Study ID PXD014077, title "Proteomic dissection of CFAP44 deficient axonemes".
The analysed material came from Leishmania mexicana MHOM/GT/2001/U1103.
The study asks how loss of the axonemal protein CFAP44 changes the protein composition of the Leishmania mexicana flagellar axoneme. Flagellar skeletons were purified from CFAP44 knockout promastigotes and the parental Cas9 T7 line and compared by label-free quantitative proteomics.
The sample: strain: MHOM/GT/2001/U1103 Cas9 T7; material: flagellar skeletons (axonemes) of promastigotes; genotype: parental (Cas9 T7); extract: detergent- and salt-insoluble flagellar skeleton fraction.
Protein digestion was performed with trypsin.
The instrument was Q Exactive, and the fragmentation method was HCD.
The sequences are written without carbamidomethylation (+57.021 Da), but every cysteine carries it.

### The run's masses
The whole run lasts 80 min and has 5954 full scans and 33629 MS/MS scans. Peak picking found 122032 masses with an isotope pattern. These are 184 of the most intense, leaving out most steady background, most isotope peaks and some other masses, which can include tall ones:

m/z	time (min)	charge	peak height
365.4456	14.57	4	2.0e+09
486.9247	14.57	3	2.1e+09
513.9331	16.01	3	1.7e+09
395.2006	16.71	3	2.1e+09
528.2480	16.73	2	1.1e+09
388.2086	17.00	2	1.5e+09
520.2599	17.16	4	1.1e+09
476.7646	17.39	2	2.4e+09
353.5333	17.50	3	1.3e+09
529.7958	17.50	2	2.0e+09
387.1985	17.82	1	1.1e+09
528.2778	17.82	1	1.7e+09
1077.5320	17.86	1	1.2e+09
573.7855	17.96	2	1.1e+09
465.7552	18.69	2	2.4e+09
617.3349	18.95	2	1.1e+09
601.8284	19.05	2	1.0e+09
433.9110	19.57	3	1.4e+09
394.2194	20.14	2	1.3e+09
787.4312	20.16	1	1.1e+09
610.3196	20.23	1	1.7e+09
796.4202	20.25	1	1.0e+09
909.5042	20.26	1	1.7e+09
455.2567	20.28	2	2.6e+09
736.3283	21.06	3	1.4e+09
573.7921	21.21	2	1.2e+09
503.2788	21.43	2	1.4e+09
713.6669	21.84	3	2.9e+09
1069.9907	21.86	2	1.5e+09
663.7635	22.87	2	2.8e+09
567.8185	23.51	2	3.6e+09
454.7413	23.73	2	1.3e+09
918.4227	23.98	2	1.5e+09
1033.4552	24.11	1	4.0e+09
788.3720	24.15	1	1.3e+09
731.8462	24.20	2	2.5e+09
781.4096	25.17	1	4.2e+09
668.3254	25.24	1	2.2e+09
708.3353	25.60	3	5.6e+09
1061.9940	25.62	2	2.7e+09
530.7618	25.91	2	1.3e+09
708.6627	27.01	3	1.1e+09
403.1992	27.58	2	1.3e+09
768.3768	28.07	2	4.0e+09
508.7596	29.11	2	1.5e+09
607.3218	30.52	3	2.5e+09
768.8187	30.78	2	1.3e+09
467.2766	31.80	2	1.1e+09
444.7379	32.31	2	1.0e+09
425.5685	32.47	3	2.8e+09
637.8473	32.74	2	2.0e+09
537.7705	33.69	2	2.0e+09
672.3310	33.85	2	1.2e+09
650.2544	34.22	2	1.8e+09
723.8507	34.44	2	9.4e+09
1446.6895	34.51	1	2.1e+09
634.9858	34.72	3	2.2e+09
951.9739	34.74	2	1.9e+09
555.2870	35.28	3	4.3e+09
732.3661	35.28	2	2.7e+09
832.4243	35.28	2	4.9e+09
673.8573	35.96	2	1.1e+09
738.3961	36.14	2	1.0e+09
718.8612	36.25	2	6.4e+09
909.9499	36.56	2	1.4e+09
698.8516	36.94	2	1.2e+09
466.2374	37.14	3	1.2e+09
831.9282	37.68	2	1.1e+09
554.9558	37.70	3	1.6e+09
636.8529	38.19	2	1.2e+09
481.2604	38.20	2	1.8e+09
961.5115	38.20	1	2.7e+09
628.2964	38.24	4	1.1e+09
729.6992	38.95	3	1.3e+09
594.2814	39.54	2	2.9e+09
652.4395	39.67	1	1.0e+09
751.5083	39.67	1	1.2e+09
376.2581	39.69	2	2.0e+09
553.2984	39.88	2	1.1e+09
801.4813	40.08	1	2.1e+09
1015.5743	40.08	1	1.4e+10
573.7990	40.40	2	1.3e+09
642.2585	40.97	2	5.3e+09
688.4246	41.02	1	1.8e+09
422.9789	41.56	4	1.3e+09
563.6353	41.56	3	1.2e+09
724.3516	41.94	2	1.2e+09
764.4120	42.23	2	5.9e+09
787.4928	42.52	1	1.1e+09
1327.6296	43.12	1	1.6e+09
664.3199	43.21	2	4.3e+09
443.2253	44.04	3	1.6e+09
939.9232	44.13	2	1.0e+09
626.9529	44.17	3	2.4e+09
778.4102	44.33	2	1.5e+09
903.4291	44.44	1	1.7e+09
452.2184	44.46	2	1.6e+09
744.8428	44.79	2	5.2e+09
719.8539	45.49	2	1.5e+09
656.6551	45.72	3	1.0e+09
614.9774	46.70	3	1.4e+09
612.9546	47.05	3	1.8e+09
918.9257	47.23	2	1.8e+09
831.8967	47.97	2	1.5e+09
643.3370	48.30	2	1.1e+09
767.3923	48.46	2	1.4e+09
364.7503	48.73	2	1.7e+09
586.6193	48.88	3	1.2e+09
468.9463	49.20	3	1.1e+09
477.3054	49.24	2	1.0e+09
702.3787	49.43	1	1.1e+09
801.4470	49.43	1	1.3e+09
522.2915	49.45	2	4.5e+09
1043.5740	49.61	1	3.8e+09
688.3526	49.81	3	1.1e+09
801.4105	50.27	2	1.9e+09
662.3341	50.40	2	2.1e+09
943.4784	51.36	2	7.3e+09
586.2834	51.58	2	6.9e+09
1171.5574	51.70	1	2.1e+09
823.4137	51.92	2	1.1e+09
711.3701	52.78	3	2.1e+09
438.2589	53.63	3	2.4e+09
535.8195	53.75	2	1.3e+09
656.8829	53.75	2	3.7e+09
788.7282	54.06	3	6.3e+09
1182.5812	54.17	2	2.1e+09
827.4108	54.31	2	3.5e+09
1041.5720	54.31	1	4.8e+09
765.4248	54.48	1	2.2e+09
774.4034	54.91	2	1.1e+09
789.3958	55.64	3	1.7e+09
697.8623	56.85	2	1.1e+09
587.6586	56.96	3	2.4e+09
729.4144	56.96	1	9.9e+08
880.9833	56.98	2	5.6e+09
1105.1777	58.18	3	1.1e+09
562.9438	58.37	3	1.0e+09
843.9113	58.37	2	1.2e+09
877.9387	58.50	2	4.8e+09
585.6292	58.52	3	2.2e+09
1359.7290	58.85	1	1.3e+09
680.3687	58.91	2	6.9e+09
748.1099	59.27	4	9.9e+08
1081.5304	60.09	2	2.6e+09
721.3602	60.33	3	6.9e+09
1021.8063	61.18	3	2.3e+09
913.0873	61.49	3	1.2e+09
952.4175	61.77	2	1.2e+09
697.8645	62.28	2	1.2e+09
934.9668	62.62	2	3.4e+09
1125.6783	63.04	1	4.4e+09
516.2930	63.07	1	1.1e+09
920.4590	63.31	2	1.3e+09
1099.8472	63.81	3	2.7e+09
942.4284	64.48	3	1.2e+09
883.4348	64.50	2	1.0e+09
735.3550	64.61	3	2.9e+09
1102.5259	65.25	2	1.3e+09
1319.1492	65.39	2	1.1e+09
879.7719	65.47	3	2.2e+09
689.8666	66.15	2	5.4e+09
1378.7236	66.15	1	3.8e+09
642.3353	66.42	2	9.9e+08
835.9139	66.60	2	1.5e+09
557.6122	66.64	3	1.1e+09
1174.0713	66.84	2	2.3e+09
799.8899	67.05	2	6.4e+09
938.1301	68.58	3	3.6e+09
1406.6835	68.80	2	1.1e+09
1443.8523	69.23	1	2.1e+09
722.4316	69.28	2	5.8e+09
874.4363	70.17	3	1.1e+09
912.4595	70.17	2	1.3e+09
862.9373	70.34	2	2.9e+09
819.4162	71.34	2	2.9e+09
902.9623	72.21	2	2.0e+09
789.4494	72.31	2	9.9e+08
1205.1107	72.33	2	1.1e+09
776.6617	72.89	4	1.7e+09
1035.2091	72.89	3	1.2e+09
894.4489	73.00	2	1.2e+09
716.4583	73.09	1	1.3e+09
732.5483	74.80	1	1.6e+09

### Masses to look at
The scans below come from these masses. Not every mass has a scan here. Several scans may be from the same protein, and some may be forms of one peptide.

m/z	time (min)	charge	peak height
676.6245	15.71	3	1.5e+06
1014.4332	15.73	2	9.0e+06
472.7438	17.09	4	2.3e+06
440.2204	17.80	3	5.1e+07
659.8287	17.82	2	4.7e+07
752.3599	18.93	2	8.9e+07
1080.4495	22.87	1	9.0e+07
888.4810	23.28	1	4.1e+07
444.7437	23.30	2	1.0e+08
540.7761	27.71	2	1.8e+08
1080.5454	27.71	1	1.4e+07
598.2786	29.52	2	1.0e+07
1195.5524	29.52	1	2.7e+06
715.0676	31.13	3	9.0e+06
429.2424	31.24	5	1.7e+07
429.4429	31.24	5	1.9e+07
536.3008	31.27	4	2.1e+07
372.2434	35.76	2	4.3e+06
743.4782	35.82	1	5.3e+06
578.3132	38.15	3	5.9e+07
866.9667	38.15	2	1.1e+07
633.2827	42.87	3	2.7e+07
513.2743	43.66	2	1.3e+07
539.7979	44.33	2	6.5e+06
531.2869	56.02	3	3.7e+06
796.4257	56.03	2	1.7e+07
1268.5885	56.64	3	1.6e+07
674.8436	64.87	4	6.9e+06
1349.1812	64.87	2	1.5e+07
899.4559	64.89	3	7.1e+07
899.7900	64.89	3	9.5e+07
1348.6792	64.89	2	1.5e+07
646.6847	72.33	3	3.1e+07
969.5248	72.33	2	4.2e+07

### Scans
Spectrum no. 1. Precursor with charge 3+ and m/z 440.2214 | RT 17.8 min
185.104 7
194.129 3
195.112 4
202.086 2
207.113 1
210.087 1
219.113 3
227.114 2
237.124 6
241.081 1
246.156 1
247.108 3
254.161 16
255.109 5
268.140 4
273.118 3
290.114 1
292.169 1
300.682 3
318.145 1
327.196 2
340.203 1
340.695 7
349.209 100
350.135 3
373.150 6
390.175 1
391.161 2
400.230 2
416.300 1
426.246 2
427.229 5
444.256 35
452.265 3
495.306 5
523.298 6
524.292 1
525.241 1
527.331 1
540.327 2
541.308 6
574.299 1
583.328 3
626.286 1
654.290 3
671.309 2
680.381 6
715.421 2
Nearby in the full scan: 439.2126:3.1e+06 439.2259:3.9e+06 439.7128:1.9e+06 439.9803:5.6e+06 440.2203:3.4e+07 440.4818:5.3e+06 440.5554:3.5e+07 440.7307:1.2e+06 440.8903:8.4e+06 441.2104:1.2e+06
Interpreted peaks:
- y2, 246.156
- int. PR, 254.161
- b3-H2O, 255.109
- b3, 273.118
- y5-NH3++, 292.169
- y5++, 300.682
- y6-H2O++, 340.203
- y6-NH3++, 340.695
- y6++, 349.209
- int. YAD, 350.135
- y4-H2O, 426.246
- y4-NH3, 427.229
- y4, 444.256
- int. PRPTA, 523.298
- y10++, 574.299
- y5-NH3, 583.328
- y6-NH3, 680.381
Matches:
  GNTYADPRPTAR (confidence 99%)
Source protein: Flagellar radial spoke protein-like (LMXM_08_29_0660, E9AM12)

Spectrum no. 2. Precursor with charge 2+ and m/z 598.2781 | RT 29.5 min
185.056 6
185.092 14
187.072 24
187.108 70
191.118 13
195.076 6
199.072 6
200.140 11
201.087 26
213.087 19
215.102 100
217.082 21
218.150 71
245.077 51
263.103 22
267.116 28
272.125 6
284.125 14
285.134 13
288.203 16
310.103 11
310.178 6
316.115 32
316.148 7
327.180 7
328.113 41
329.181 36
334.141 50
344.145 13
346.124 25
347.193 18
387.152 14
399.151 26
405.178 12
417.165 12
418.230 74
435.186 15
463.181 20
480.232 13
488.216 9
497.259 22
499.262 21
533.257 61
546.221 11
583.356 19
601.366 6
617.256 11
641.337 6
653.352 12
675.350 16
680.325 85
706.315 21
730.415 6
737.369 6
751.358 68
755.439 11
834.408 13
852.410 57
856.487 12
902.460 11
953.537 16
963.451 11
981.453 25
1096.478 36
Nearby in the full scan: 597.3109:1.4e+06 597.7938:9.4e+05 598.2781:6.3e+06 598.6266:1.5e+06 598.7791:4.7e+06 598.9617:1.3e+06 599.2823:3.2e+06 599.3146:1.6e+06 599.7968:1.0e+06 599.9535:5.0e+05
Interpreted peaks:
- int. DA, 187.072
- a2, 187.108
- y2-H2O, 200.140
- int. AE, 201.087
- b2, 215.102
- int. DE-CO, 217.082
- y2, 218.150
- int. DE, 245.077
- int. FD, 263.103
- int. AEA, 272.125
- int. DAE, 316.115
- a3, 316.148
- int. DET-H2O, 328.113
- y3-H2O, 329.181
- int. AFD, 334.141
- b3, 344.145
- int. DET, 346.124
- y3, 347.193
- int. DAEA, 387.152
- int. AFDA, 405.178
- y4, 418.230
- int. TAFD, 435.186
- int. FDAE, 463.181
- y5, 533.257
- y6, 680.325
- y7, 751.358
- y8, 852.410
- y9, 981.453
- y10, 1096.478
Matches:
  VDETAFDAEAK (confidence 99%)
Source protein: Uncharacterized protein (LMXM_10_0960, E9ANA6)

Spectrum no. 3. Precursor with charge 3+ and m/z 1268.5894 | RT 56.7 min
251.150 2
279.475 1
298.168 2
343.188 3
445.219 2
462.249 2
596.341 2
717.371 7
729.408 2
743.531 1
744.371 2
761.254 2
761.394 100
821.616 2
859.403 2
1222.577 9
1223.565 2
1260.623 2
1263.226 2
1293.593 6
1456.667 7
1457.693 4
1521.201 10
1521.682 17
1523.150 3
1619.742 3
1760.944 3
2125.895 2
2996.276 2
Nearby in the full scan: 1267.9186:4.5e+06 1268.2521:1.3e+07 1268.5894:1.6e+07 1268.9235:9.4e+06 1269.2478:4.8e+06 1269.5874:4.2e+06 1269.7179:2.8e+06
Interpreted peaks:
- b2, 343.188
- y3-NH3, 445.219
- y3, 462.249
- b4, 596.341
- y6-NH3, 744.371
- y6, 761.394
- y7-NH3, 859.403
- y11, 1222.577
- b11-NH3, 1260.623
- y12, 1293.593
- y13, 1456.667
- b28++, 1521.201
- y14, 1619.742
- y18, 2125.895
Matches:
  RWPRPSAPAEEAGTGLNTMCYYASTSADPTTWTR with an M+2 precursor (confidence 85%)
Source protein: Flagellar radial spoke protein-like (LMXM_08_29_0660, E9AM12)

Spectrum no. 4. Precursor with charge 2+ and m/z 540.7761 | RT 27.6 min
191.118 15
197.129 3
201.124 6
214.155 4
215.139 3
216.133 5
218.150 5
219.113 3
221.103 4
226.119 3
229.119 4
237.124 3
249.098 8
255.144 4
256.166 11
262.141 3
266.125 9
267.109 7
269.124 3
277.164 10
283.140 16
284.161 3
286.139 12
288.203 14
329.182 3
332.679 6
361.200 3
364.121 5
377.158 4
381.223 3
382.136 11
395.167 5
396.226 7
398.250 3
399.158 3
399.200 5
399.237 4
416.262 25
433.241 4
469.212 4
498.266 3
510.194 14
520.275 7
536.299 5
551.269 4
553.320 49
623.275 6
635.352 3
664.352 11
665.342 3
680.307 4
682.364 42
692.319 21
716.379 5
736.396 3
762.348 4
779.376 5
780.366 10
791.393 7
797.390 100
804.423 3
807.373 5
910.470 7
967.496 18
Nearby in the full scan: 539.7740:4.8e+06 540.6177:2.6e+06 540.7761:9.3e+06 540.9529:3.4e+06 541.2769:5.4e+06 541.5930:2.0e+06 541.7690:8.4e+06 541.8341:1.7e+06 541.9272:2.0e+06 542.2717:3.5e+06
Interpreted peaks:
- int. ID-CO, 201.124
- int. ID, 229.119
- int. EH-H2O, 249.098
- a3, 256.166
- int. HQ, 266.125
- int. EH, 267.109
- y4++, 277.164
- b3, 284.161
- int. GID, 286.139
- y2, 288.203
- y5-H2O++, 332.679
- int. EHQ-H2O, 377.158
- int. DEH, 382.136
- int. EHQ, 395.167
- y3-H2O, 398.250
- y6++, 399.200
- y3-NH3, 399.237
- y3, 416.262
- int. DEHQ, 510.194
- y4-NH3, 536.299
- y4, 553.320
- y5-H2O, 664.352
- y5-NH3, 665.342
- y5, 682.364
- y6-H2O, 779.376
- y6-NH3, 780.366
- y6, 797.390
- y7, 910.470
- y8, 967.496
Matches:
  [Acetyl]-AGIDEHQIR (confidence 99%)
Source protein: Flagellar radial spoke protein-like (LMXM_08_29_0660, E9AM12)

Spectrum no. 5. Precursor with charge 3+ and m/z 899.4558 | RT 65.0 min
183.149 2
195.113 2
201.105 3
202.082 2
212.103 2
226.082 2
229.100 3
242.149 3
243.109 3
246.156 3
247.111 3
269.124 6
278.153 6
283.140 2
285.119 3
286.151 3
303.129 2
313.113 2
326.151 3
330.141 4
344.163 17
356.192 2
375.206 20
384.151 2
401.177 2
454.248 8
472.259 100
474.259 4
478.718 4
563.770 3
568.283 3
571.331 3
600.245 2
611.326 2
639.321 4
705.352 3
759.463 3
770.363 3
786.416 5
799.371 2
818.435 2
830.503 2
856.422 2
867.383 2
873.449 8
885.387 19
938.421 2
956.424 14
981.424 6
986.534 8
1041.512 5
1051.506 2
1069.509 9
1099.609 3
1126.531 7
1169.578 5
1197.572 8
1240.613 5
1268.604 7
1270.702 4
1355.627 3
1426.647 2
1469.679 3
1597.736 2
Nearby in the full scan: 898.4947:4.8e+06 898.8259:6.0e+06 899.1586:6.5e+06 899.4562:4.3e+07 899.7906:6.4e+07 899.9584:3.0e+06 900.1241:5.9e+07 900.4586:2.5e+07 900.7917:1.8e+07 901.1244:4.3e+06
Interpreted peaks:
- int. PP, 195.113
- int. PM-CO, 201.105
- int. SN, 202.082
- int. PM, 229.100
- int. QL, 242.149
- int. NQ, 243.109
- b2-NH3, 269.124
- y2, 278.153
- int. PAN, 283.140
- b2, 286.151
- int. SGSA, 303.129
- int. PPM, 326.151
- int. SNQ, 330.141
- y7-H2O++, 356.192
- y3, 375.206
- int. ASNQ, 401.177
- y4-H2O, 454.248
- y4, 472.259
- b9++, 478.718
- b11++, 563.770
- b5, 568.283
- y5, 571.331
- int. PANAMD, 600.245
- a6, 611.326
- b6, 639.321
- b7, 770.363
- y8, 786.416
- b16++, 799.371
- y9-NH3, 856.422
- b8-H2O, 867.383
- y9, 873.449
- b8, 885.387
- b9-H2O, 938.421
- b9, 956.424
- y10, 986.534
- a10, 1041.512
- b10-H2O, 1051.506
- b10, 1069.509
- y11, 1099.609
- b11, 1126.531
- a12, 1169.578
- b12, 1197.572
- a13, 1240.613
- b13, 1268.604
- b14, 1355.627
- b15, 1469.679
- b16, 1597.736
Matches:
  ERPANAMDALGAASNQLLSGSAVPPMK (confidence 99%)
Source protein: Flagellar radial spoke protein-like (LMXM_08_29_0660, E9AM12)

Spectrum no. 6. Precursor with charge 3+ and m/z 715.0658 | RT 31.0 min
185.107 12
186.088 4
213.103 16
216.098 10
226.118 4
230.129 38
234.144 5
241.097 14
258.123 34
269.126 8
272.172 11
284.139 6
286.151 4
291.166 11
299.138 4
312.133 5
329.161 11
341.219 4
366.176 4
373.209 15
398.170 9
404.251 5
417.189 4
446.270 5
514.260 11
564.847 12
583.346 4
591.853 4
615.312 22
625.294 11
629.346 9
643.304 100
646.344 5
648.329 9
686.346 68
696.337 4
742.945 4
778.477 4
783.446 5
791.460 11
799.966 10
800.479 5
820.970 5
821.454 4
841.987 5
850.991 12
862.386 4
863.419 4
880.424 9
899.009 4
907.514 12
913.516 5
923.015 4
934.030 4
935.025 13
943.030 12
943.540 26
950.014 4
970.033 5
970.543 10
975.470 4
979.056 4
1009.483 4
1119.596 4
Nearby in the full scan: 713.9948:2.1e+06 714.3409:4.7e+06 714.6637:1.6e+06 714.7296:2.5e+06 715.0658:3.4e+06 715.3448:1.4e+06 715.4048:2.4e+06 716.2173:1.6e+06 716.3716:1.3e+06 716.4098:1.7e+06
Interpreted peaks:
- a2, 230.129
- b2, 258.123
- y2, 272.172
- b3, 329.161
- y5++, 341.219
- y9++, 564.847
- y10-NH3++, 591.853
- y13++, 742.945
- y6, 778.477
- y14-NH3++, 791.460
- y14++, 799.966
- y15-NH3++, 841.987
- y16-NH3++, 899.009
- y16++, 907.514
- y17-H2O++, 934.030
- y17++, 943.030
- y17++ 13C, 943.540
- y18-NH3++, 970.033
Matches:
  WAANTNTALAPPRPPRRPR with an M+1 precursor (confidence 90%)
Source protein: Flagellar radial spoke protein-like (LMXM_08_29_0660, E9AM12)

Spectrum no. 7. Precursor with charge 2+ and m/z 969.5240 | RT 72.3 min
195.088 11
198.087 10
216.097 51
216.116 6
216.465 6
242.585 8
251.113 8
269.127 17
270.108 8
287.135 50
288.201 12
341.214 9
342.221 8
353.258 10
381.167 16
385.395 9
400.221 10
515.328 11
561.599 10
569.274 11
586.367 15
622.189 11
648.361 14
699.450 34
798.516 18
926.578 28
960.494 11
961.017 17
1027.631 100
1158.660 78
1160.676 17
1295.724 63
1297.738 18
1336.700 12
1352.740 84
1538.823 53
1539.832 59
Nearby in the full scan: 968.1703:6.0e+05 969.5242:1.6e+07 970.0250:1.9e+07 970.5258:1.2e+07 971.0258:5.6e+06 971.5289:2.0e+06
Interpreted peaks:
- int. GH, 195.088
- b2-H2O, 198.087
- b2, 216.097
- b3-H2O, 269.127
- b3-NH3, 270.108
- b3, 287.135
- y2, 288.201
- int. WGH, 381.167
- b4, 400.221
- y4, 515.328
- b5-NH3, 569.274
- y5, 586.367
- y11++, 648.361
- y6, 699.450
- y7, 798.516
- y8, 926.578
- prec-NH3++, 961.017
- y9, 1027.631
- y10, 1158.660
- y11, 1295.724
- y12, 1352.740
- y13, 1538.823
- y13 13C, 1539.832
Matches:
  QSALWGHMTQVLAQVIR (confidence 99%)
Source protein: Flagellar radial spoke protein-like (LMXM_08_29_0660, E9AM12)

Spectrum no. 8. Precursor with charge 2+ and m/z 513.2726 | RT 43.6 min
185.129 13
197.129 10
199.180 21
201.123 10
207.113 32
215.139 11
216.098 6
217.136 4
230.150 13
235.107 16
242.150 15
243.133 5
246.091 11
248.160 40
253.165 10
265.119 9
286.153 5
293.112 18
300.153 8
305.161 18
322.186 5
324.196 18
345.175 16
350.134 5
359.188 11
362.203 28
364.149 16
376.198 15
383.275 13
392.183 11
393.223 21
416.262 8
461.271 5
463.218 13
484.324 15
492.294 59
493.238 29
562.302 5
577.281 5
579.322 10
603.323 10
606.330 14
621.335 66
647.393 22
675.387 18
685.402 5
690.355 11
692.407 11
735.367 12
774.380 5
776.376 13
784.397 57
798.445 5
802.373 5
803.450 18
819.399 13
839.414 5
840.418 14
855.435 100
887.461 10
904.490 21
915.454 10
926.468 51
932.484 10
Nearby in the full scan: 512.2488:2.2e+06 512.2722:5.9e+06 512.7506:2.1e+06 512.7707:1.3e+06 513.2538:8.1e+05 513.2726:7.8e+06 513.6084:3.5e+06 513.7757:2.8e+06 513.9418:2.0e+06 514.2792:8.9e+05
Interpreted peaks:
- b3, 242.150
- int. EVA, 300.153
- y2-NH3, 305.161
- y2, 322.186
- int. AYE, 364.149
- y3-NH3, 376.198
- int. YEV, 392.183
- y3, 393.223
- int. AYEV, 463.218
- y4, 492.294
- y5-H2O, 603.323
- y5, 621.335
- y6, 784.397
- y7, 855.435
- y8, 926.468
Matches:
  VAAYEVAFR (confidence 99%)
Source protein: Uncharacterized protein (LMXM_10_0960, E9ANA6)

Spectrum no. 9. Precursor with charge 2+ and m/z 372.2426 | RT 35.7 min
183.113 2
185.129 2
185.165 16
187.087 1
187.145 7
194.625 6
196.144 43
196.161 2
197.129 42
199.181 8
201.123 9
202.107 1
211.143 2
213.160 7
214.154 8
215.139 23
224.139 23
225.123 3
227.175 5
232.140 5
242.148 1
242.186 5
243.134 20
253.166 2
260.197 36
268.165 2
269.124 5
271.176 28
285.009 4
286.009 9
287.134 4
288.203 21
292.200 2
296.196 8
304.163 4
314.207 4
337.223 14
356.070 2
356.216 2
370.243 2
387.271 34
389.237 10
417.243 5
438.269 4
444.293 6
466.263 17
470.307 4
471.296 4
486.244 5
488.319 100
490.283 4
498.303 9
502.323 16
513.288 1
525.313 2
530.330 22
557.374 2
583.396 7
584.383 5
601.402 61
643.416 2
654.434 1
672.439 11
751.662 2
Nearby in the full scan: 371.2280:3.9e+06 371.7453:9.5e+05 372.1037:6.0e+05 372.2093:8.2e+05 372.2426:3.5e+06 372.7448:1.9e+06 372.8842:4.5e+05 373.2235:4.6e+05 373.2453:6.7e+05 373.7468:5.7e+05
Interpreted peaks:
- y2-NH3, 271.176
- y2, 288.203
- y5-H2O++, 292.200
- int. LTV-H2O, 296.196
- int. LTV, 314.207
- y3-NH3, 370.243
- y3, 387.271
- b5-H2O, 438.269
- y4-H2O, 470.307
- y4-NH3, 471.296
- y4, 488.319
- y5-H2O, 583.396
- y5, 601.402
- y6-H2O, 654.434
- y6, 672.439
Matches:
  AALTVLR (confidence 95%)
Source protein: Uncharacterized protein (LMXM_10_0960, E9ANA6)

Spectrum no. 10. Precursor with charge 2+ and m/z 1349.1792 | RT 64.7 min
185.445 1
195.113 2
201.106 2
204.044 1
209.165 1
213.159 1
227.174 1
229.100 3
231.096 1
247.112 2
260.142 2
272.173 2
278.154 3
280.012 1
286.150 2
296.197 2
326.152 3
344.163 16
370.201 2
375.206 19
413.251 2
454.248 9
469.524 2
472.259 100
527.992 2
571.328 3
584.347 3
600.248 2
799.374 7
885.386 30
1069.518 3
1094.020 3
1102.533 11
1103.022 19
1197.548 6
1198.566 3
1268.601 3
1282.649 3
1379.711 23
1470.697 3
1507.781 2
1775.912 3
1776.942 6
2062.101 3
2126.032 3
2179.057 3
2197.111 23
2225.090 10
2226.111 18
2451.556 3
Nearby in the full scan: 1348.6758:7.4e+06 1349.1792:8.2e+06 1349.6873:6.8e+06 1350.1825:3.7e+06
Interpreted peaks:
- int. PP, 195.113
- int. PM-CO, 201.106
- int. LL, 227.174
- int. PM, 229.100
- y2-H2O, 260.142
- y2, 278.154
- b2, 286.150
- int. PPM, 326.152
- y3, 375.206
- b4, 454.248
- y4, 472.259
- y5, 571.328
- int. PANAMD, 600.248
- b16++, 799.374
- b8, 885.386
- b10, 1069.518
- b12, 1197.548
- b13, 1268.601
- b22, 2126.032
- a23, 2197.111
- b23, 2225.090
- y23-NH3, 2226.111
Matches:
  ERPANAMDALGAASNQLLSGSAVPPMK with an M+1 precursor (confidence 90%)
Source protein: Flagellar radial spoke protein-like (LMXM_08_29_0660, E9AM12)

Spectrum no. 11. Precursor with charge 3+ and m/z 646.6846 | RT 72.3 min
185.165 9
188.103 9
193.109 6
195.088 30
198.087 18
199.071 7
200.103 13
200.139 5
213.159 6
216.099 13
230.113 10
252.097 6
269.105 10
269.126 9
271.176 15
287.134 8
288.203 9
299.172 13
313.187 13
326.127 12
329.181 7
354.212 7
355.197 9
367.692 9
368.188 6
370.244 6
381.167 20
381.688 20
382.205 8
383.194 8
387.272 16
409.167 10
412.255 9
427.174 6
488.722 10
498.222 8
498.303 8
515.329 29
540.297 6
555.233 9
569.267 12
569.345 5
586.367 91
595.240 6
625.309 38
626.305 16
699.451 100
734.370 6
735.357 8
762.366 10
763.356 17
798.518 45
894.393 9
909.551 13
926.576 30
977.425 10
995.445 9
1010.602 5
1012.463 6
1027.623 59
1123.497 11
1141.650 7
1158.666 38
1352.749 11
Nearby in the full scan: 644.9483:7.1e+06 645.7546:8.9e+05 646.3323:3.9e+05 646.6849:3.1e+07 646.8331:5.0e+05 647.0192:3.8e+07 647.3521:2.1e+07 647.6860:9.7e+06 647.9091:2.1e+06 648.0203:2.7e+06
The same neutral mass as scan 7, in a different charge state and at about the same time. Recurring here: scan 7's y4, y5, y6, y7, y8, y9, y10 and y12.
Interpreted peaks:
- int. VL-CO, 185.165
- a2, 188.103
- int. GH, 195.088
- b2-H2O, 198.087
- b2-NH3, 199.071
- int. AQ, 200.103
- int. VL, 213.159
- b2, 216.099
- int. TQ, 230.113
- int. HM, 269.105
- b3-H2O, 269.126
- y2-NH3, 271.176
- b3, 287.134
- y2, 288.203
- int. AQV, 299.172
- int. LAQ, 313.187
- int. GHM, 326.127
- int. TQV, 329.181
- y3-NH3, 370.244
- int. WGH, 381.167
- b7-H2O++, 381.688
- b4-H2O, 382.205
- b4-NH3, 383.194
- y3, 387.272
- int. QVLA, 412.255
- int. GHMT, 427.174
- b9-NH3++, 498.222
- y4-NH3, 498.303
- y4, 515.329
- b5-NH3, 569.267
- y5-NH3, 569.345
- y5, 586.367
- b6-H2O, 625.309
- y6, 699.451
- b7-H2O, 762.366
- b7-NH3, 763.356
- y7, 798.518
- b8-NH3, 894.393
- y8-NH3, 909.551
- y8, 926.576
- b9-NH3, 995.445
- y9-NH3, 1010.602
- b9, 1012.463
- y9, 1027.623
- b10-NH3, 1123.497
- y10-NH3, 1141.650
- y10, 1158.666
- y12, 1352.749
Matches:
  QSALWGHMTQVLAQVIR (confidence 99%)
Source protein: Flagellar radial spoke protein-like (LMXM_08_29_0660, E9AM12)

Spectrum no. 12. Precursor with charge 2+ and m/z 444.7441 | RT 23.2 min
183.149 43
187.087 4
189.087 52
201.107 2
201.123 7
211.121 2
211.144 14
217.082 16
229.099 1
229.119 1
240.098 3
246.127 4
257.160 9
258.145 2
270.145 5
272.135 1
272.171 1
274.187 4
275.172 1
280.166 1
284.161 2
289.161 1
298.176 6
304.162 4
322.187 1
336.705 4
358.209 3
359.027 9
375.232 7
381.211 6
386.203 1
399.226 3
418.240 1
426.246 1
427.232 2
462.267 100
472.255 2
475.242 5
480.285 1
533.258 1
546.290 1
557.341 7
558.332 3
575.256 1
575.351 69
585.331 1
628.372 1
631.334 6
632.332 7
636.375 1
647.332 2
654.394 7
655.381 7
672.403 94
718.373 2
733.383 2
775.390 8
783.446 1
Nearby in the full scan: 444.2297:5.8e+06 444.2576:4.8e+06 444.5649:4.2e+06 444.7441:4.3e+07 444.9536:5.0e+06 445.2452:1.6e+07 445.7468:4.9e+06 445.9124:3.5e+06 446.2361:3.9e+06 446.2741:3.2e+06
Interpreted peaks:
- int. PL-CO, 183.149
- a2, 189.087
- int. LS, 201.123
- int. PL, 211.144
- b2, 217.082
- y2-NH3, 257.160
- y2, 274.187
- int. PLS-H2O, 280.166
- int. PLS, 298.176
- y6++, 336.705
- y3-NH3, 358.209
- y3, 375.232
- int. PLST, 399.226
- y4, 462.267
- y5-H2O, 557.341
- y5, 575.351
- y6-H2O, 654.394
- y6-NH3, 655.381
- y6, 672.403
Matches:
  SEPLSTVR (confidence 99%)
Source protein: Flagellar radial spoke protein-like (LMXM_08_29_0660, E9AM12)

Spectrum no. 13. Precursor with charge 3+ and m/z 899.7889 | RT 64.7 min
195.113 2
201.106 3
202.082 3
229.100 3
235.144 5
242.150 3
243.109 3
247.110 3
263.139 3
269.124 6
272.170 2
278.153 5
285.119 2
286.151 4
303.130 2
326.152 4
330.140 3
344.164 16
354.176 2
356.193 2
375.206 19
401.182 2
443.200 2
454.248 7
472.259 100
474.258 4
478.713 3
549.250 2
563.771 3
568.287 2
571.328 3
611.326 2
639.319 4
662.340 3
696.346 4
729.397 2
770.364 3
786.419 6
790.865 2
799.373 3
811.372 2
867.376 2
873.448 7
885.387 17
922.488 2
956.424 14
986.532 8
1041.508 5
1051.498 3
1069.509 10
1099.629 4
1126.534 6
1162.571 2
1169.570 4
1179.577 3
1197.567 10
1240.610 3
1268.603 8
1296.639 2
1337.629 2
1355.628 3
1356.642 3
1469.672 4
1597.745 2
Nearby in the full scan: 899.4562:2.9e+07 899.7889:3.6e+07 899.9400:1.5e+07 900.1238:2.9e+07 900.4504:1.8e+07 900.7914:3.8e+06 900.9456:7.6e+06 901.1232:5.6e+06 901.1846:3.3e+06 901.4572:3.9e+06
Interpreted peaks:
- int. PP, 195.113
- int. PM-CO, 201.106
- int. SN, 202.082
- int. PM, 229.100
- int. QL, 242.150
- int. NQ, 243.109
- b2-NH3, 269.124
- y2, 278.153
- b2, 286.151
- int. SGSA, 303.130
- int. PPM, 326.152
- int. SNQ, 330.140
- int. PANA, 354.176
- y7-H2O++, 356.193
- y3, 375.206
- b8++, 443.200
- y4-H2O, 454.248
- y4, 472.259
- b9++, 478.713
- b11++, 563.771
- b5, 568.287
- y5, 571.328
- a6, 611.326
- b6, 639.319
- y7, 729.397
- b7, 770.364
- y8, 786.419
- b16-NH3++, 790.865
- b16++, 799.373
- b8-H2O, 867.376
- y9, 873.448
- b8, 885.387
- b9, 956.424
- y10, 986.532
- a10, 1041.508
- b10-H2O, 1051.498
- b10, 1069.509
- y11, 1099.629
- b11, 1126.534
- a12, 1169.570
- b12, 1197.567
- a13, 1240.610
- b13, 1268.603
- b14-H2O, 1337.629
- b14, 1355.628
- b14 13C, 1356.642
- b15, 1469.672
- b16, 1597.745
Matches:
  ERPANAMDALGAASNQLLSGSAVPPMK with an M+1 precursor (confidence 99%)
Source protein: Flagellar radial spoke protein-like (LMXM_08_29_0660, E9AM12)

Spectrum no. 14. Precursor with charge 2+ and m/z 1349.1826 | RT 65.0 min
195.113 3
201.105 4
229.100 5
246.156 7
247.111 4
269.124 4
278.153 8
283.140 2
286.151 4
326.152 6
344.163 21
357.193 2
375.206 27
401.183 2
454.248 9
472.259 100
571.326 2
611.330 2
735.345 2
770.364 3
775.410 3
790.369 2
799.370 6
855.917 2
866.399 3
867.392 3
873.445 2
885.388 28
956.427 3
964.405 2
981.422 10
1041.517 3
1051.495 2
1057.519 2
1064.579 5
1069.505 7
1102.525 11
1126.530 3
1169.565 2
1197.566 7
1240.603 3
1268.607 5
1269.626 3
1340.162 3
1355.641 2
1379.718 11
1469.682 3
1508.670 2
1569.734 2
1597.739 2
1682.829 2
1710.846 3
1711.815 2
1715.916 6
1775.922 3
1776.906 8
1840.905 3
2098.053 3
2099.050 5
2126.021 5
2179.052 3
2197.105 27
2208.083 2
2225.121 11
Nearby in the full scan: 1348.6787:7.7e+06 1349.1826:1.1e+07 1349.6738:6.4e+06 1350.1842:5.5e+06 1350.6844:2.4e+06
Interpreted peaks:
- int. PP, 195.113
- int. PM-CO, 201.105
- int. PM, 229.100
- b2-NH3, 269.124
- y2, 278.153
- int. PAN, 283.140
- b2, 286.151
- int. PPM, 326.152
- y3-H2O, 357.193
- y3, 375.206
- y4-H2O, 454.248
- y4, 472.259
- y5, 571.326
- b15++, 735.345
- b7, 770.364
- b16-H2O++, 790.369
- b16++, 799.370
- b17++, 855.917
- y9, 873.445
- b8, 885.388
- b9, 956.427
- a10, 1041.517
- b10-H2O, 1051.495
- b10, 1069.505
- b11, 1126.530
- a12, 1169.565
- b12, 1197.566
- a13, 1240.603
- b13, 1268.607
- prec-NH3++, 1340.162
- b14, 1355.641
- b15, 1469.682
- a16, 1569.734
- b16, 1597.739
- b22, 2126.021
- b23-NH3, 2208.083
Matches:
  ERPANAMDALGAASNQLLSGSAVPPMK with an M+1 precursor (confidence 99%)
Source protein: Flagellar radial spoke protein-like (LMXM_08_29_0660, E9AM12)

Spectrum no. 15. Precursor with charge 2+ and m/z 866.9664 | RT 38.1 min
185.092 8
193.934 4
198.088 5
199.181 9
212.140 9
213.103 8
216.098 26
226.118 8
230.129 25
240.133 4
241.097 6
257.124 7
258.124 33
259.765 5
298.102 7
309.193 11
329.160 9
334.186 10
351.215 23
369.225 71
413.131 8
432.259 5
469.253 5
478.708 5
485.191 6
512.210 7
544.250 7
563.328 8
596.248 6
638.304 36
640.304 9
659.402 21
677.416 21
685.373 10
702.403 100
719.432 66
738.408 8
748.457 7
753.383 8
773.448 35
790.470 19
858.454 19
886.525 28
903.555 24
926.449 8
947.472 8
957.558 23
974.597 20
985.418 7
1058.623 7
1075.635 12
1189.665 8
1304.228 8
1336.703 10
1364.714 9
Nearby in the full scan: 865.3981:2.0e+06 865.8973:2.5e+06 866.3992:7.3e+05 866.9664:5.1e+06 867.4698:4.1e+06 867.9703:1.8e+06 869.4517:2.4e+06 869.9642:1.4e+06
Interpreted peaks:
- int. NT-H2O, 198.088
- int. NT, 216.098
- a2, 230.129
- int. AAN, 257.124
- b2, 258.124
- b3, 329.160
- y3-H2O, 351.215
- y3, 369.225
- b5, 544.250
- y6-NH3, 702.403
- y6, 719.432
- y14++, 738.408
- y7-NH3, 773.448
- y7, 790.470
- prec-NH3++, 858.454
- y8-NH3, 886.525
- y8, 903.555
- b9-NH3, 926.449
- y9-NH3, 957.558
- y9, 974.597
- y10-NH3, 1058.623
- y10, 1075.635
- y11, 1189.665
- b13, 1364.714
Matches:
  WAANTNTALAPPRPPR (confidence 99%)
Source protein: Flagellar radial spoke protein-like (LMXM_08_29_0660, E9AM12)

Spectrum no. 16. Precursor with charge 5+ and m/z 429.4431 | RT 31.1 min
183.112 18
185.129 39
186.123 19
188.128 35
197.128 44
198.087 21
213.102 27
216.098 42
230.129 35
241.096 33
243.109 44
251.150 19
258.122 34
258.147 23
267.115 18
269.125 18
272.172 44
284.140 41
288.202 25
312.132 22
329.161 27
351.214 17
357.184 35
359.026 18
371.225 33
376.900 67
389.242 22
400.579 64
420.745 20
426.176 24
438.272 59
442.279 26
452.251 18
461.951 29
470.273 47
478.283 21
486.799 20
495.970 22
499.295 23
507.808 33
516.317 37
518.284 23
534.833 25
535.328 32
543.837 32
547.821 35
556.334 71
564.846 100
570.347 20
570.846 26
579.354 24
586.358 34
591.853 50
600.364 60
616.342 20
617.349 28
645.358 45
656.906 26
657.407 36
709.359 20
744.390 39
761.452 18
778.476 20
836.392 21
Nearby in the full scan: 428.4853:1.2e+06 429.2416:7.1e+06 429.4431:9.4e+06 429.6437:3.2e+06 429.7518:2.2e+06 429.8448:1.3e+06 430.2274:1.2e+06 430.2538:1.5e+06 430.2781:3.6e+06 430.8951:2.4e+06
Interpreted peaks:
- a2, 230.129
- b2, 258.122
- y2, 272.172
- b3, 329.161
- int. PPR, 351.214
- y9+++, 376.900
- y10+++, 400.579
- b4-NH3, 426.176
- y11+++, 438.272
- y12+++, 461.951
- y8-NH3++, 507.808
- y8++, 516.317
- y9-NH3++, 556.334
- y9++, 564.846
- y10-NH3++, 591.853
- y10++, 600.364
- y11++, 656.906
- y11++ 13C, 657.407
- y6-NH3, 761.452
- y6, 778.476
Matches:
  WAANTNTALAPPRPPRRPR with an M+1 precursor (confidence 98%)
Source protein: Flagellar radial spoke protein-like (LMXM_08_29_0660, E9AM12)

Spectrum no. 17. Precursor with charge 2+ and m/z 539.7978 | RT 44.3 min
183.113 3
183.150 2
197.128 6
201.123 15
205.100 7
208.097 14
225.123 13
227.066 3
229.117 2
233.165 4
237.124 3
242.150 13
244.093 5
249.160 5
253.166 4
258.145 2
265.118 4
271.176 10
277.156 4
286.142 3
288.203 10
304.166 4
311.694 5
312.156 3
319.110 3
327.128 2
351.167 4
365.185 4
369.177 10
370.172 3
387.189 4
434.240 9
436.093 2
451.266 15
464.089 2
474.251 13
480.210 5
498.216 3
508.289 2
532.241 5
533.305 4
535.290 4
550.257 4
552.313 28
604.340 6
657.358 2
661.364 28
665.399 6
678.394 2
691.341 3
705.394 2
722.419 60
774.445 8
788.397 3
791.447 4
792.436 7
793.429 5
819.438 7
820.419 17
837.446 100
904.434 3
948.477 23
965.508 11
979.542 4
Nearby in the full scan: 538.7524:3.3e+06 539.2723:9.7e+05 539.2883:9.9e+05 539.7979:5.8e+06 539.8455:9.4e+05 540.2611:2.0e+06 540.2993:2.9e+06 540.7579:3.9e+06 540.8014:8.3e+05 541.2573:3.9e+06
Interpreted peaks:
- b2-NH3, 225.123
- int. TY-CO, 237.124
- b2, 242.150
- int. QN[Deamidated], 244.093
- int. YL-CO, 249.160
- int. TY, 265.118
- y2-NH3, 271.176
- int. YL, 277.156
- int. N[Deamidated]GL, 286.142
- y2, 288.203
- int. N[Deamidated]GLT, 387.189
- y3-NH3, 434.240
- y3, 451.266
- y8-H2O++, 474.251
- y4-NH3, 535.290
- y4, 552.313
- y5, 665.399
- y6-NH3, 705.394
- y6, 722.419
- y7-H2O, 819.438
- y7-NH3, 820.419
- y7, 837.446
- y8-NH3, 948.477
- y8, 965.508
Matches:
  LQN[Deamidated]GLTYLR (confidence 99%)
Source protein: Uncharacterized protein (LMXM_10_0960, E9ANA6)

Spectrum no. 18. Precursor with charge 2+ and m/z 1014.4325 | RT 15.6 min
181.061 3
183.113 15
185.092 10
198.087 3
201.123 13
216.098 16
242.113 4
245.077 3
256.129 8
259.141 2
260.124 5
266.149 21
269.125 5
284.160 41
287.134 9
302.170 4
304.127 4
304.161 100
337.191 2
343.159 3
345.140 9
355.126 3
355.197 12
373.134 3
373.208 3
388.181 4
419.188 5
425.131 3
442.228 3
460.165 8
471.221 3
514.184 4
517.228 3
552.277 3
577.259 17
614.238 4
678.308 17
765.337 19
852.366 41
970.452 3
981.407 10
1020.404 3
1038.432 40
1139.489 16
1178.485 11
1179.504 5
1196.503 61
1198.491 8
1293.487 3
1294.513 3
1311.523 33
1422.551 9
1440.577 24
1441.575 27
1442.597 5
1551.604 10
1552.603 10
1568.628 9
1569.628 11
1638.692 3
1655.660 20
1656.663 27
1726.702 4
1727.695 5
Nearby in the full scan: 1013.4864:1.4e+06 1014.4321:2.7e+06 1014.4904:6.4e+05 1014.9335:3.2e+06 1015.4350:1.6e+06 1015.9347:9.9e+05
Interpreted peaks:
- b2-H2O, 183.113
- int. SQ-H2O, 198.087
- b2, 201.123
- int. SQ, 216.098
- int. TAS-H2O, 242.113
- int. ED, 245.077
- int. TAS, 260.124
- b3-H2O, 284.160
- y2-NH3, 287.134
- b3, 302.170
- y2, 304.161
- int. SQE, 345.140
- int. QED-H2O, 355.126
- b4-H2O, 355.197
- int. QED, 373.134
- b4, 373.208
- int. TASQ, 388.181
- y3, 419.188
- b5-H2O, 442.228
- int. SQED, 460.165
- y5, 577.259
- y6, 678.308
- y7, 765.337
- y8, 852.366
- y9, 981.407
- y10, 1038.432
- y11, 1139.489
- y12-H2O, 1178.485
- y12, 1196.503
- y13-NH3, 1294.513
- y13, 1311.523
- y14-H2O, 1422.551
- y14, 1440.577
- y14 13C, 1441.575
- y15-NH3, 1551.604
- y15-NH3 13C, 1552.603
- y15, 1568.628
- y15 13C, 1569.628
- y16, 1655.660
- y16 13C, 1656.663
- y17, 1726.702
- y17 13C, 1727.695
Matches:
  VTTASQEDGTGESSTGTDER (confidence 99%)
Source protein: Uncharacterized protein (LMXM_10_0960, E9ANA6)

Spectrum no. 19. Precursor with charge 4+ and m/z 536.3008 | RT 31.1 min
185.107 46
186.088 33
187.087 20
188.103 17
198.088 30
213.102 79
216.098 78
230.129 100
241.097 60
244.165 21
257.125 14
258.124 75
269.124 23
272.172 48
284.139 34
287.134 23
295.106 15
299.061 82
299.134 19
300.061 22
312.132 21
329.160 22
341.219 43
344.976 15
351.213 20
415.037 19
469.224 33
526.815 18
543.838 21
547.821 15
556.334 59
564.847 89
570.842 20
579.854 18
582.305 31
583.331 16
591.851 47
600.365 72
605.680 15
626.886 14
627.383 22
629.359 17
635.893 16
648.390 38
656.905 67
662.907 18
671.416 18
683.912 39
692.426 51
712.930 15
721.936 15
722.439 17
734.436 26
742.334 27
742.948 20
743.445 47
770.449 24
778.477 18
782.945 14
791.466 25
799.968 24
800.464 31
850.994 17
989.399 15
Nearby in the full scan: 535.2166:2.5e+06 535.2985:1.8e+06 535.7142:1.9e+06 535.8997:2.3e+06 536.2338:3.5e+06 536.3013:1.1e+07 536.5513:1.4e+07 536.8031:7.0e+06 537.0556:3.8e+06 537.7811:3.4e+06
Relative to scan 15, the neutral mass is about 409.26 Da heavier. Shared peaks include that scan's b2 and b3. Shifted by that mass: that scan's y3 to 778.477 (y6 here).
Interpreted peaks:
- int. AN, 186.088
- int. NT-CO, 188.103
- int. NT-H2O, 198.088
- int. NT, 216.098
- a2, 230.129
- int. AAN, 257.125
- b2, 258.124
- int. ANT-H2O, 269.124
- y2, 272.172
- int. ANT, 287.134
- b3, 329.160
- y5++, 341.219
- int. PPR, 351.213
- y9-NH3++, 556.334
- y9++, 564.847
- y10-NH3++, 591.851
- y10++, 600.365
- y11-NH3++, 648.390
- y11++, 656.905
- y12-NH3++, 683.912
- y12++, 692.426
- y13-NH3++, 734.436
- y13++, 742.948
- y6, 778.477
- y14-NH3++, 791.466
- y14++, 799.968
- y14++ 13C, 800.464
Matches:
  WAANTNTALAPPRPPRRPR (confidence 99%)
Source protein: Flagellar radial spoke protein-like (LMXM_08_29_0660, E9AM12)

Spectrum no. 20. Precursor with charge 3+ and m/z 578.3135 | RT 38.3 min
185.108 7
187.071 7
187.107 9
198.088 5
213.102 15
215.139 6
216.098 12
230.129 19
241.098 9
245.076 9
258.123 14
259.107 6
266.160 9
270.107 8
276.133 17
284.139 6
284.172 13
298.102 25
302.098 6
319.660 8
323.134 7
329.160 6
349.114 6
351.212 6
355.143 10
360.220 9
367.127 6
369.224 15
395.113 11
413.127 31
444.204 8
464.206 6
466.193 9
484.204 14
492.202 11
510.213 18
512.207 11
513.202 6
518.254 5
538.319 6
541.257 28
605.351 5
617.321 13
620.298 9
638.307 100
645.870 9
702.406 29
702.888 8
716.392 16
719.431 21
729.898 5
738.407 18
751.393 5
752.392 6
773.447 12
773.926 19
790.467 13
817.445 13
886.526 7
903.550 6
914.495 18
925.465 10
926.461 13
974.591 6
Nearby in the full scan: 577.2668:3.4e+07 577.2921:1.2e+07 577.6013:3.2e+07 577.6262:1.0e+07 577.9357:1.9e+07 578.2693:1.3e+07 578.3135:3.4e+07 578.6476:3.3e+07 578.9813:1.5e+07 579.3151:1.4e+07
Same neutral mass as scan 15, in a different charge state and at about the same time. Shared peaks include scan 15's b2, b3, y3, y6, y7, y8, y9 and y14++.
Interpreted peaks:
- a2, 230.129
- b2, 258.123
- b3, 329.160
- y3-H2O, 351.212
- y6++, 360.220
- y3, 369.224
- y10++, 538.319
- y5-NH3, 605.351
- y12++, 645.870
- y6-NH3, 702.406
- y13++, 702.888
- y6, 719.431
- y14-NH3++, 729.898
- y14++, 738.407
- y7-NH3, 773.447
- y15++, 773.926
- y7, 790.467
- y8-NH3, 886.526
- y8, 903.550
- y9, 974.591
Matches:
  WAANTNTALAPPRPPR (confidence 99%)
Source protein: Flagellar radial spoke protein-like (LMXM_08_29_0660, E9AM12)
Likely interfering peptide: EGEDVFQSSLPPCHK (3+), giving b2 187.071, y2 284.172, y3 444.204, y4 541.257, y5 638.307, y6 751.393

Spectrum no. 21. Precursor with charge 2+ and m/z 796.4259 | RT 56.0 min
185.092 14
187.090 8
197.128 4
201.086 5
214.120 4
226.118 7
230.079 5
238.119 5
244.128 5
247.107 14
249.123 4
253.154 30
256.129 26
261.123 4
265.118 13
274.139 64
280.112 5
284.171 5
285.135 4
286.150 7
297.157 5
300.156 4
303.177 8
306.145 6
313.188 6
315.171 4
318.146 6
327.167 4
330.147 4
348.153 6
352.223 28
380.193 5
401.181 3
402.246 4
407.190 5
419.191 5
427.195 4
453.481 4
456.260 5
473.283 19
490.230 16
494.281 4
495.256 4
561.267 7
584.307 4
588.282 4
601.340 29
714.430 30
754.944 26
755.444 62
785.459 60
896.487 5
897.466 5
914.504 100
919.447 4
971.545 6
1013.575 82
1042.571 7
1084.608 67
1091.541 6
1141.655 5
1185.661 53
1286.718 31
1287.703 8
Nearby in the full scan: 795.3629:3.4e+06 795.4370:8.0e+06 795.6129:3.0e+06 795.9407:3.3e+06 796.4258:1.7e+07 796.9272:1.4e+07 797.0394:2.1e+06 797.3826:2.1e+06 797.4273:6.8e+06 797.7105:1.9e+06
Interpreted peaks:
- int. EA, 201.086
- int. YT-H2O, 247.107
- int. TTA-H2O, 256.129
- int. YT, 265.118
- int. TTA, 274.139
- y2-NH3, 286.150
- int. AVE, 300.156
- y2, 303.177
- b3, 306.145
- int. ALQ, 313.188
- y3, 402.246
- b4, 407.190
- y4-NH3, 456.260
- y4, 473.283
- b5-H2O, 490.230
- b6-H2O, 561.267
- y5-NH3, 584.307
- y5, 601.340
- y6, 714.430
- y7, 785.459
- y8-H2O, 896.487
- y8-NH3, 897.466
- y8, 914.504
- y9, 1013.575
- y10, 1084.608
- y11, 1185.661
- y12, 1286.718
Matches:
  AAYTTAVEALQAVQR (confidence 99%)
Source protein: Uncharacterized protein (LMXM_10_0960, E9ANA6)

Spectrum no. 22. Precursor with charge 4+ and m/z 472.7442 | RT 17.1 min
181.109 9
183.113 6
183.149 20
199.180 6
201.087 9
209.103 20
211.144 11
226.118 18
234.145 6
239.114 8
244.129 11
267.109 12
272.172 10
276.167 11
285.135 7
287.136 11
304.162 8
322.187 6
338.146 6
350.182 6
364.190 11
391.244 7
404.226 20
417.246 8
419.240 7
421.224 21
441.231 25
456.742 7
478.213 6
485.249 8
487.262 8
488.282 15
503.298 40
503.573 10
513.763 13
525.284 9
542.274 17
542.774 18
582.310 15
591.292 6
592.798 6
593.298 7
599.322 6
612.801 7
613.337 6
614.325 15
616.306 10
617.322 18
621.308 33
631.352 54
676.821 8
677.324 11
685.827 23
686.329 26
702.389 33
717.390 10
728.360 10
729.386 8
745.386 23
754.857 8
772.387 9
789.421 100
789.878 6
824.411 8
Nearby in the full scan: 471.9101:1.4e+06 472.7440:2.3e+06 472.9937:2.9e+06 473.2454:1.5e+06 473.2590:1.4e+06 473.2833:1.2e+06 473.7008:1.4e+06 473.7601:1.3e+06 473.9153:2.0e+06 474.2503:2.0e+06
Interpreted peaks:
- int. LAH, 322.187
- int. AHE, 338.146
- int. PLAH, 419.240
- y9++, 421.224
- y10++, 456.742
- y11++, 485.249
- y12++, 513.763
- y5-NH3, 525.284
- y13++, 542.274
- y13++ 13C, 542.774
- y6-NH3, 582.310
- y14++, 592.798
- y14++ 13C, 593.298
- y15-NH3++, 612.801
- y15++, 621.308
- y16-H2O++, 676.821
- y16-H2O++ 13C, 677.324
- y16++, 685.827
- y16++ 13C, 686.329
- y18++, 789.878
- y9-NH3, 824.411
Matches:
  VPLAHEGTGGGAGGQGPGGRR (confidence 90%)
Source protein: Uncharacterized protein (LMXM_10_0960, E9ANA6)
Likely interfering peptide: GVSAQVQTR (2+), giving b3 244.129, y2 276.167, y3 404.226, y5 631.352, y6 702.389, y7 789.421

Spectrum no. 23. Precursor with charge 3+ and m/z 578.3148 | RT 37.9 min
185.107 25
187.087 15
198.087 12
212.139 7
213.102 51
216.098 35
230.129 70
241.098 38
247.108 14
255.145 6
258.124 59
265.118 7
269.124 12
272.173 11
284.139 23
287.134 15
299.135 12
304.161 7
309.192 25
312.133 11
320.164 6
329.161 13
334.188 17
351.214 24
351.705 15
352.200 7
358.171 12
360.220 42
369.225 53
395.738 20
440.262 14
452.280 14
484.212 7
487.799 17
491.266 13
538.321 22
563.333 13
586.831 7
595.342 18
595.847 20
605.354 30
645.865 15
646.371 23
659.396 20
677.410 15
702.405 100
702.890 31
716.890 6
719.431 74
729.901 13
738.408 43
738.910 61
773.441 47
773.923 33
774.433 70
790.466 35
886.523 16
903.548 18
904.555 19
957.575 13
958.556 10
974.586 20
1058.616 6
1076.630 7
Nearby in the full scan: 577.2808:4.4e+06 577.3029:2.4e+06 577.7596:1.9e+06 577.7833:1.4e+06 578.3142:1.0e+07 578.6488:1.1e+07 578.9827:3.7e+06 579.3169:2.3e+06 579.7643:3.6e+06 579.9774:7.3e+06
The same precursor as scan 20 and at about the same time. Shared peaks include scan 20's y7, y8, y9, y10++, y12++, y13++, y14++ and y15++.
Interpreted peaks:
- int. NT-H2O, 198.087
- int. NT, 216.098
- a2, 230.129
- y2-NH3, 255.145
- b2, 258.124
- int. ANT-H2O, 269.124
- y2, 272.173
- int. ANT, 287.134
- b3, 329.161
- y3-H2O, 351.214
- y6-NH3++, 351.705
- y3-NH3, 352.200
- int. AANT, 358.171
- y6++, 360.220
- y3, 369.225
- y7++, 395.738
- y8++, 452.280
- y9++, 487.799
- y10++, 538.321
- y11-NH3++, 586.831
- y11++, 595.342
- y11++ 13C, 595.847
- y5-NH3, 605.354
- y12++, 645.865
- y12++ 13C, 646.371
- y6-NH3, 702.405
- y13++, 702.890
- y6, 719.431
- y14-NH3++, 729.901
- y14++, 738.408
- y14++ 13C, 738.910
- y7-NH3, 773.441
- y15++, 773.923
- y7, 790.466
- y8-NH3, 886.523
- y8, 903.548
- y8 13C, 904.555
- y9-NH3, 957.575
- y9, 974.586
- y10-NH3, 1058.616
Matches:
  WAANTNTALAPPRPPR (confidence 99%)
Source protein: Flagellar radial spoke protein-like (LMXM_08_29_0660, E9AM12)

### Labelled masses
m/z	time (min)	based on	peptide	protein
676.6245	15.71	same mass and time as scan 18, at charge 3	VTTASQEDGTGESSTGTDER	Uncharacterized protein (E9ANA6)
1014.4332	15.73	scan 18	VTTASQEDGTGESSTGTDER	Uncharacterized protein (E9ANA6)
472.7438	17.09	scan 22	VPLAHEGTGGGAGGQGPGGRR	Uncharacterized protein (E9ANA6)
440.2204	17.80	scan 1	GNTYADPRPTAR	Flagellar radial spoke protein-like (E9AM12)
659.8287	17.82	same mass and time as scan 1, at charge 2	GNTYADPRPTAR	Flagellar radial spoke protein-like (E9AM12)
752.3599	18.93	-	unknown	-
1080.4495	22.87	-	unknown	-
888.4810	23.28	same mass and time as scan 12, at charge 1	SEPLSTVR	Flagellar radial spoke protein-like (E9AM12)
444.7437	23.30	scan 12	SEPLSTVR	Flagellar radial spoke protein-like (E9AM12)
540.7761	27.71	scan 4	[Acetyl]-AGIDEHQIR	Flagellar radial spoke protein-like (E9AM12)
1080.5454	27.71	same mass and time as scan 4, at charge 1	[Acetyl]-AGIDEHQIR	Flagellar radial spoke protein-like (E9AM12)
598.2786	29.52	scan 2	VDETAFDAEAK	Uncharacterized protein (E9ANA6)
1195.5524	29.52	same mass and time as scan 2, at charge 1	VDETAFDAEAK	Uncharacterized protein (E9ANA6)
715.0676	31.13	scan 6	WAANTNTALAPPRPPRRPR with an M+1 precursor	Flagellar radial spoke protein-like (E9AM12)
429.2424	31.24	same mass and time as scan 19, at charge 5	WAANTNTALAPPRPPRRPR	Flagellar radial spoke protein-like (E9AM12)
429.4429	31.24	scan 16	WAANTNTALAPPRPPRRPR with an M+1 precursor	Flagellar radial spoke protein-like (E9AM12)
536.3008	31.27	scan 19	WAANTNTALAPPRPPRRPR	Flagellar radial spoke protein-like (E9AM12)
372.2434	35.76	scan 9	AALTVLR	Uncharacterized protein (E9ANA6)
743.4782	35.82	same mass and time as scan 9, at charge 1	AALTVLR	Uncharacterized protein (E9ANA6)
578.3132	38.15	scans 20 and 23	WAANTNTALAPPRPPR	Flagellar radial spoke protein-like (E9AM12)
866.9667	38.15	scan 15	WAANTNTALAPPRPPR	Flagellar radial spoke protein-like (E9AM12)
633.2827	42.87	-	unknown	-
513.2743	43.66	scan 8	VAAYEVAFR	Uncharacterized protein (E9ANA6)
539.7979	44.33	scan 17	LQN[Deamidated]GLTYLR	Uncharacterized protein (E9ANA6)
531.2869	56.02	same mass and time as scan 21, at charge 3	AAYTTAVEALQAVQR	Uncharacterized protein (E9ANA6)
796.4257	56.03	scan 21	AAYTTAVEALQAVQR	Uncharacterized protein (E9ANA6)
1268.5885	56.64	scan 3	RWPRPSAPAEEAGTGLNTMCYYASTSADPTTWTR with an M+2 precursor	Flagellar radial spoke protein-like (E9AM12)
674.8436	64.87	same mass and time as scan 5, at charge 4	ERPANAMDALGAASNQLLSGSAVPPMK	Flagellar radial spoke protein-like (E9AM12)
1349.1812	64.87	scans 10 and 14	ERPANAMDALGAASNQLLSGSAVPPMK with an M+1 precursor	Flagellar radial spoke protein-like (E9AM12)
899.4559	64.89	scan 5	ERPANAMDALGAASNQLLSGSAVPPMK	Flagellar radial spoke protein-like (E9AM12)
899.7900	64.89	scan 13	ERPANAMDALGAASNQLLSGSAVPPMK with an M+1 precursor	Flagellar radial spoke protein-like (E9AM12)
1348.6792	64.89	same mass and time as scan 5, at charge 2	ERPANAMDALGAASNQLLSGSAVPPMK	Flagellar radial spoke protein-like (E9AM12)
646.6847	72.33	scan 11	QSALWGHMTQVLAQVIR	Flagellar radial spoke protein-like (E9AM12)
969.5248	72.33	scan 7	QSALWGHMTQVLAQVIR	Flagellar radial spoke protein-like (E9AM12)

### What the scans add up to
- Scans 1, 3, 4, 5, 6, 7, 10, 11, 12, 13, 14, 15, 16, 19, 20 and 23: 8 peptides of Flagellar radial spoke protein-like (LMXM_08_29_0660, E9AM12). These scans cover residues 2-66, 79-97, 166-173 and 240-273 of its 588 residues.
- Scans 2, 8, 9, 17, 18, 21 and 22: 7 peptides of Uncharacterized protein (LMXM_10_0960, E9ANA6). These scans cover residues 141-151, 249-263, 330-365, 393-401 and 592-612 of its 806 residues.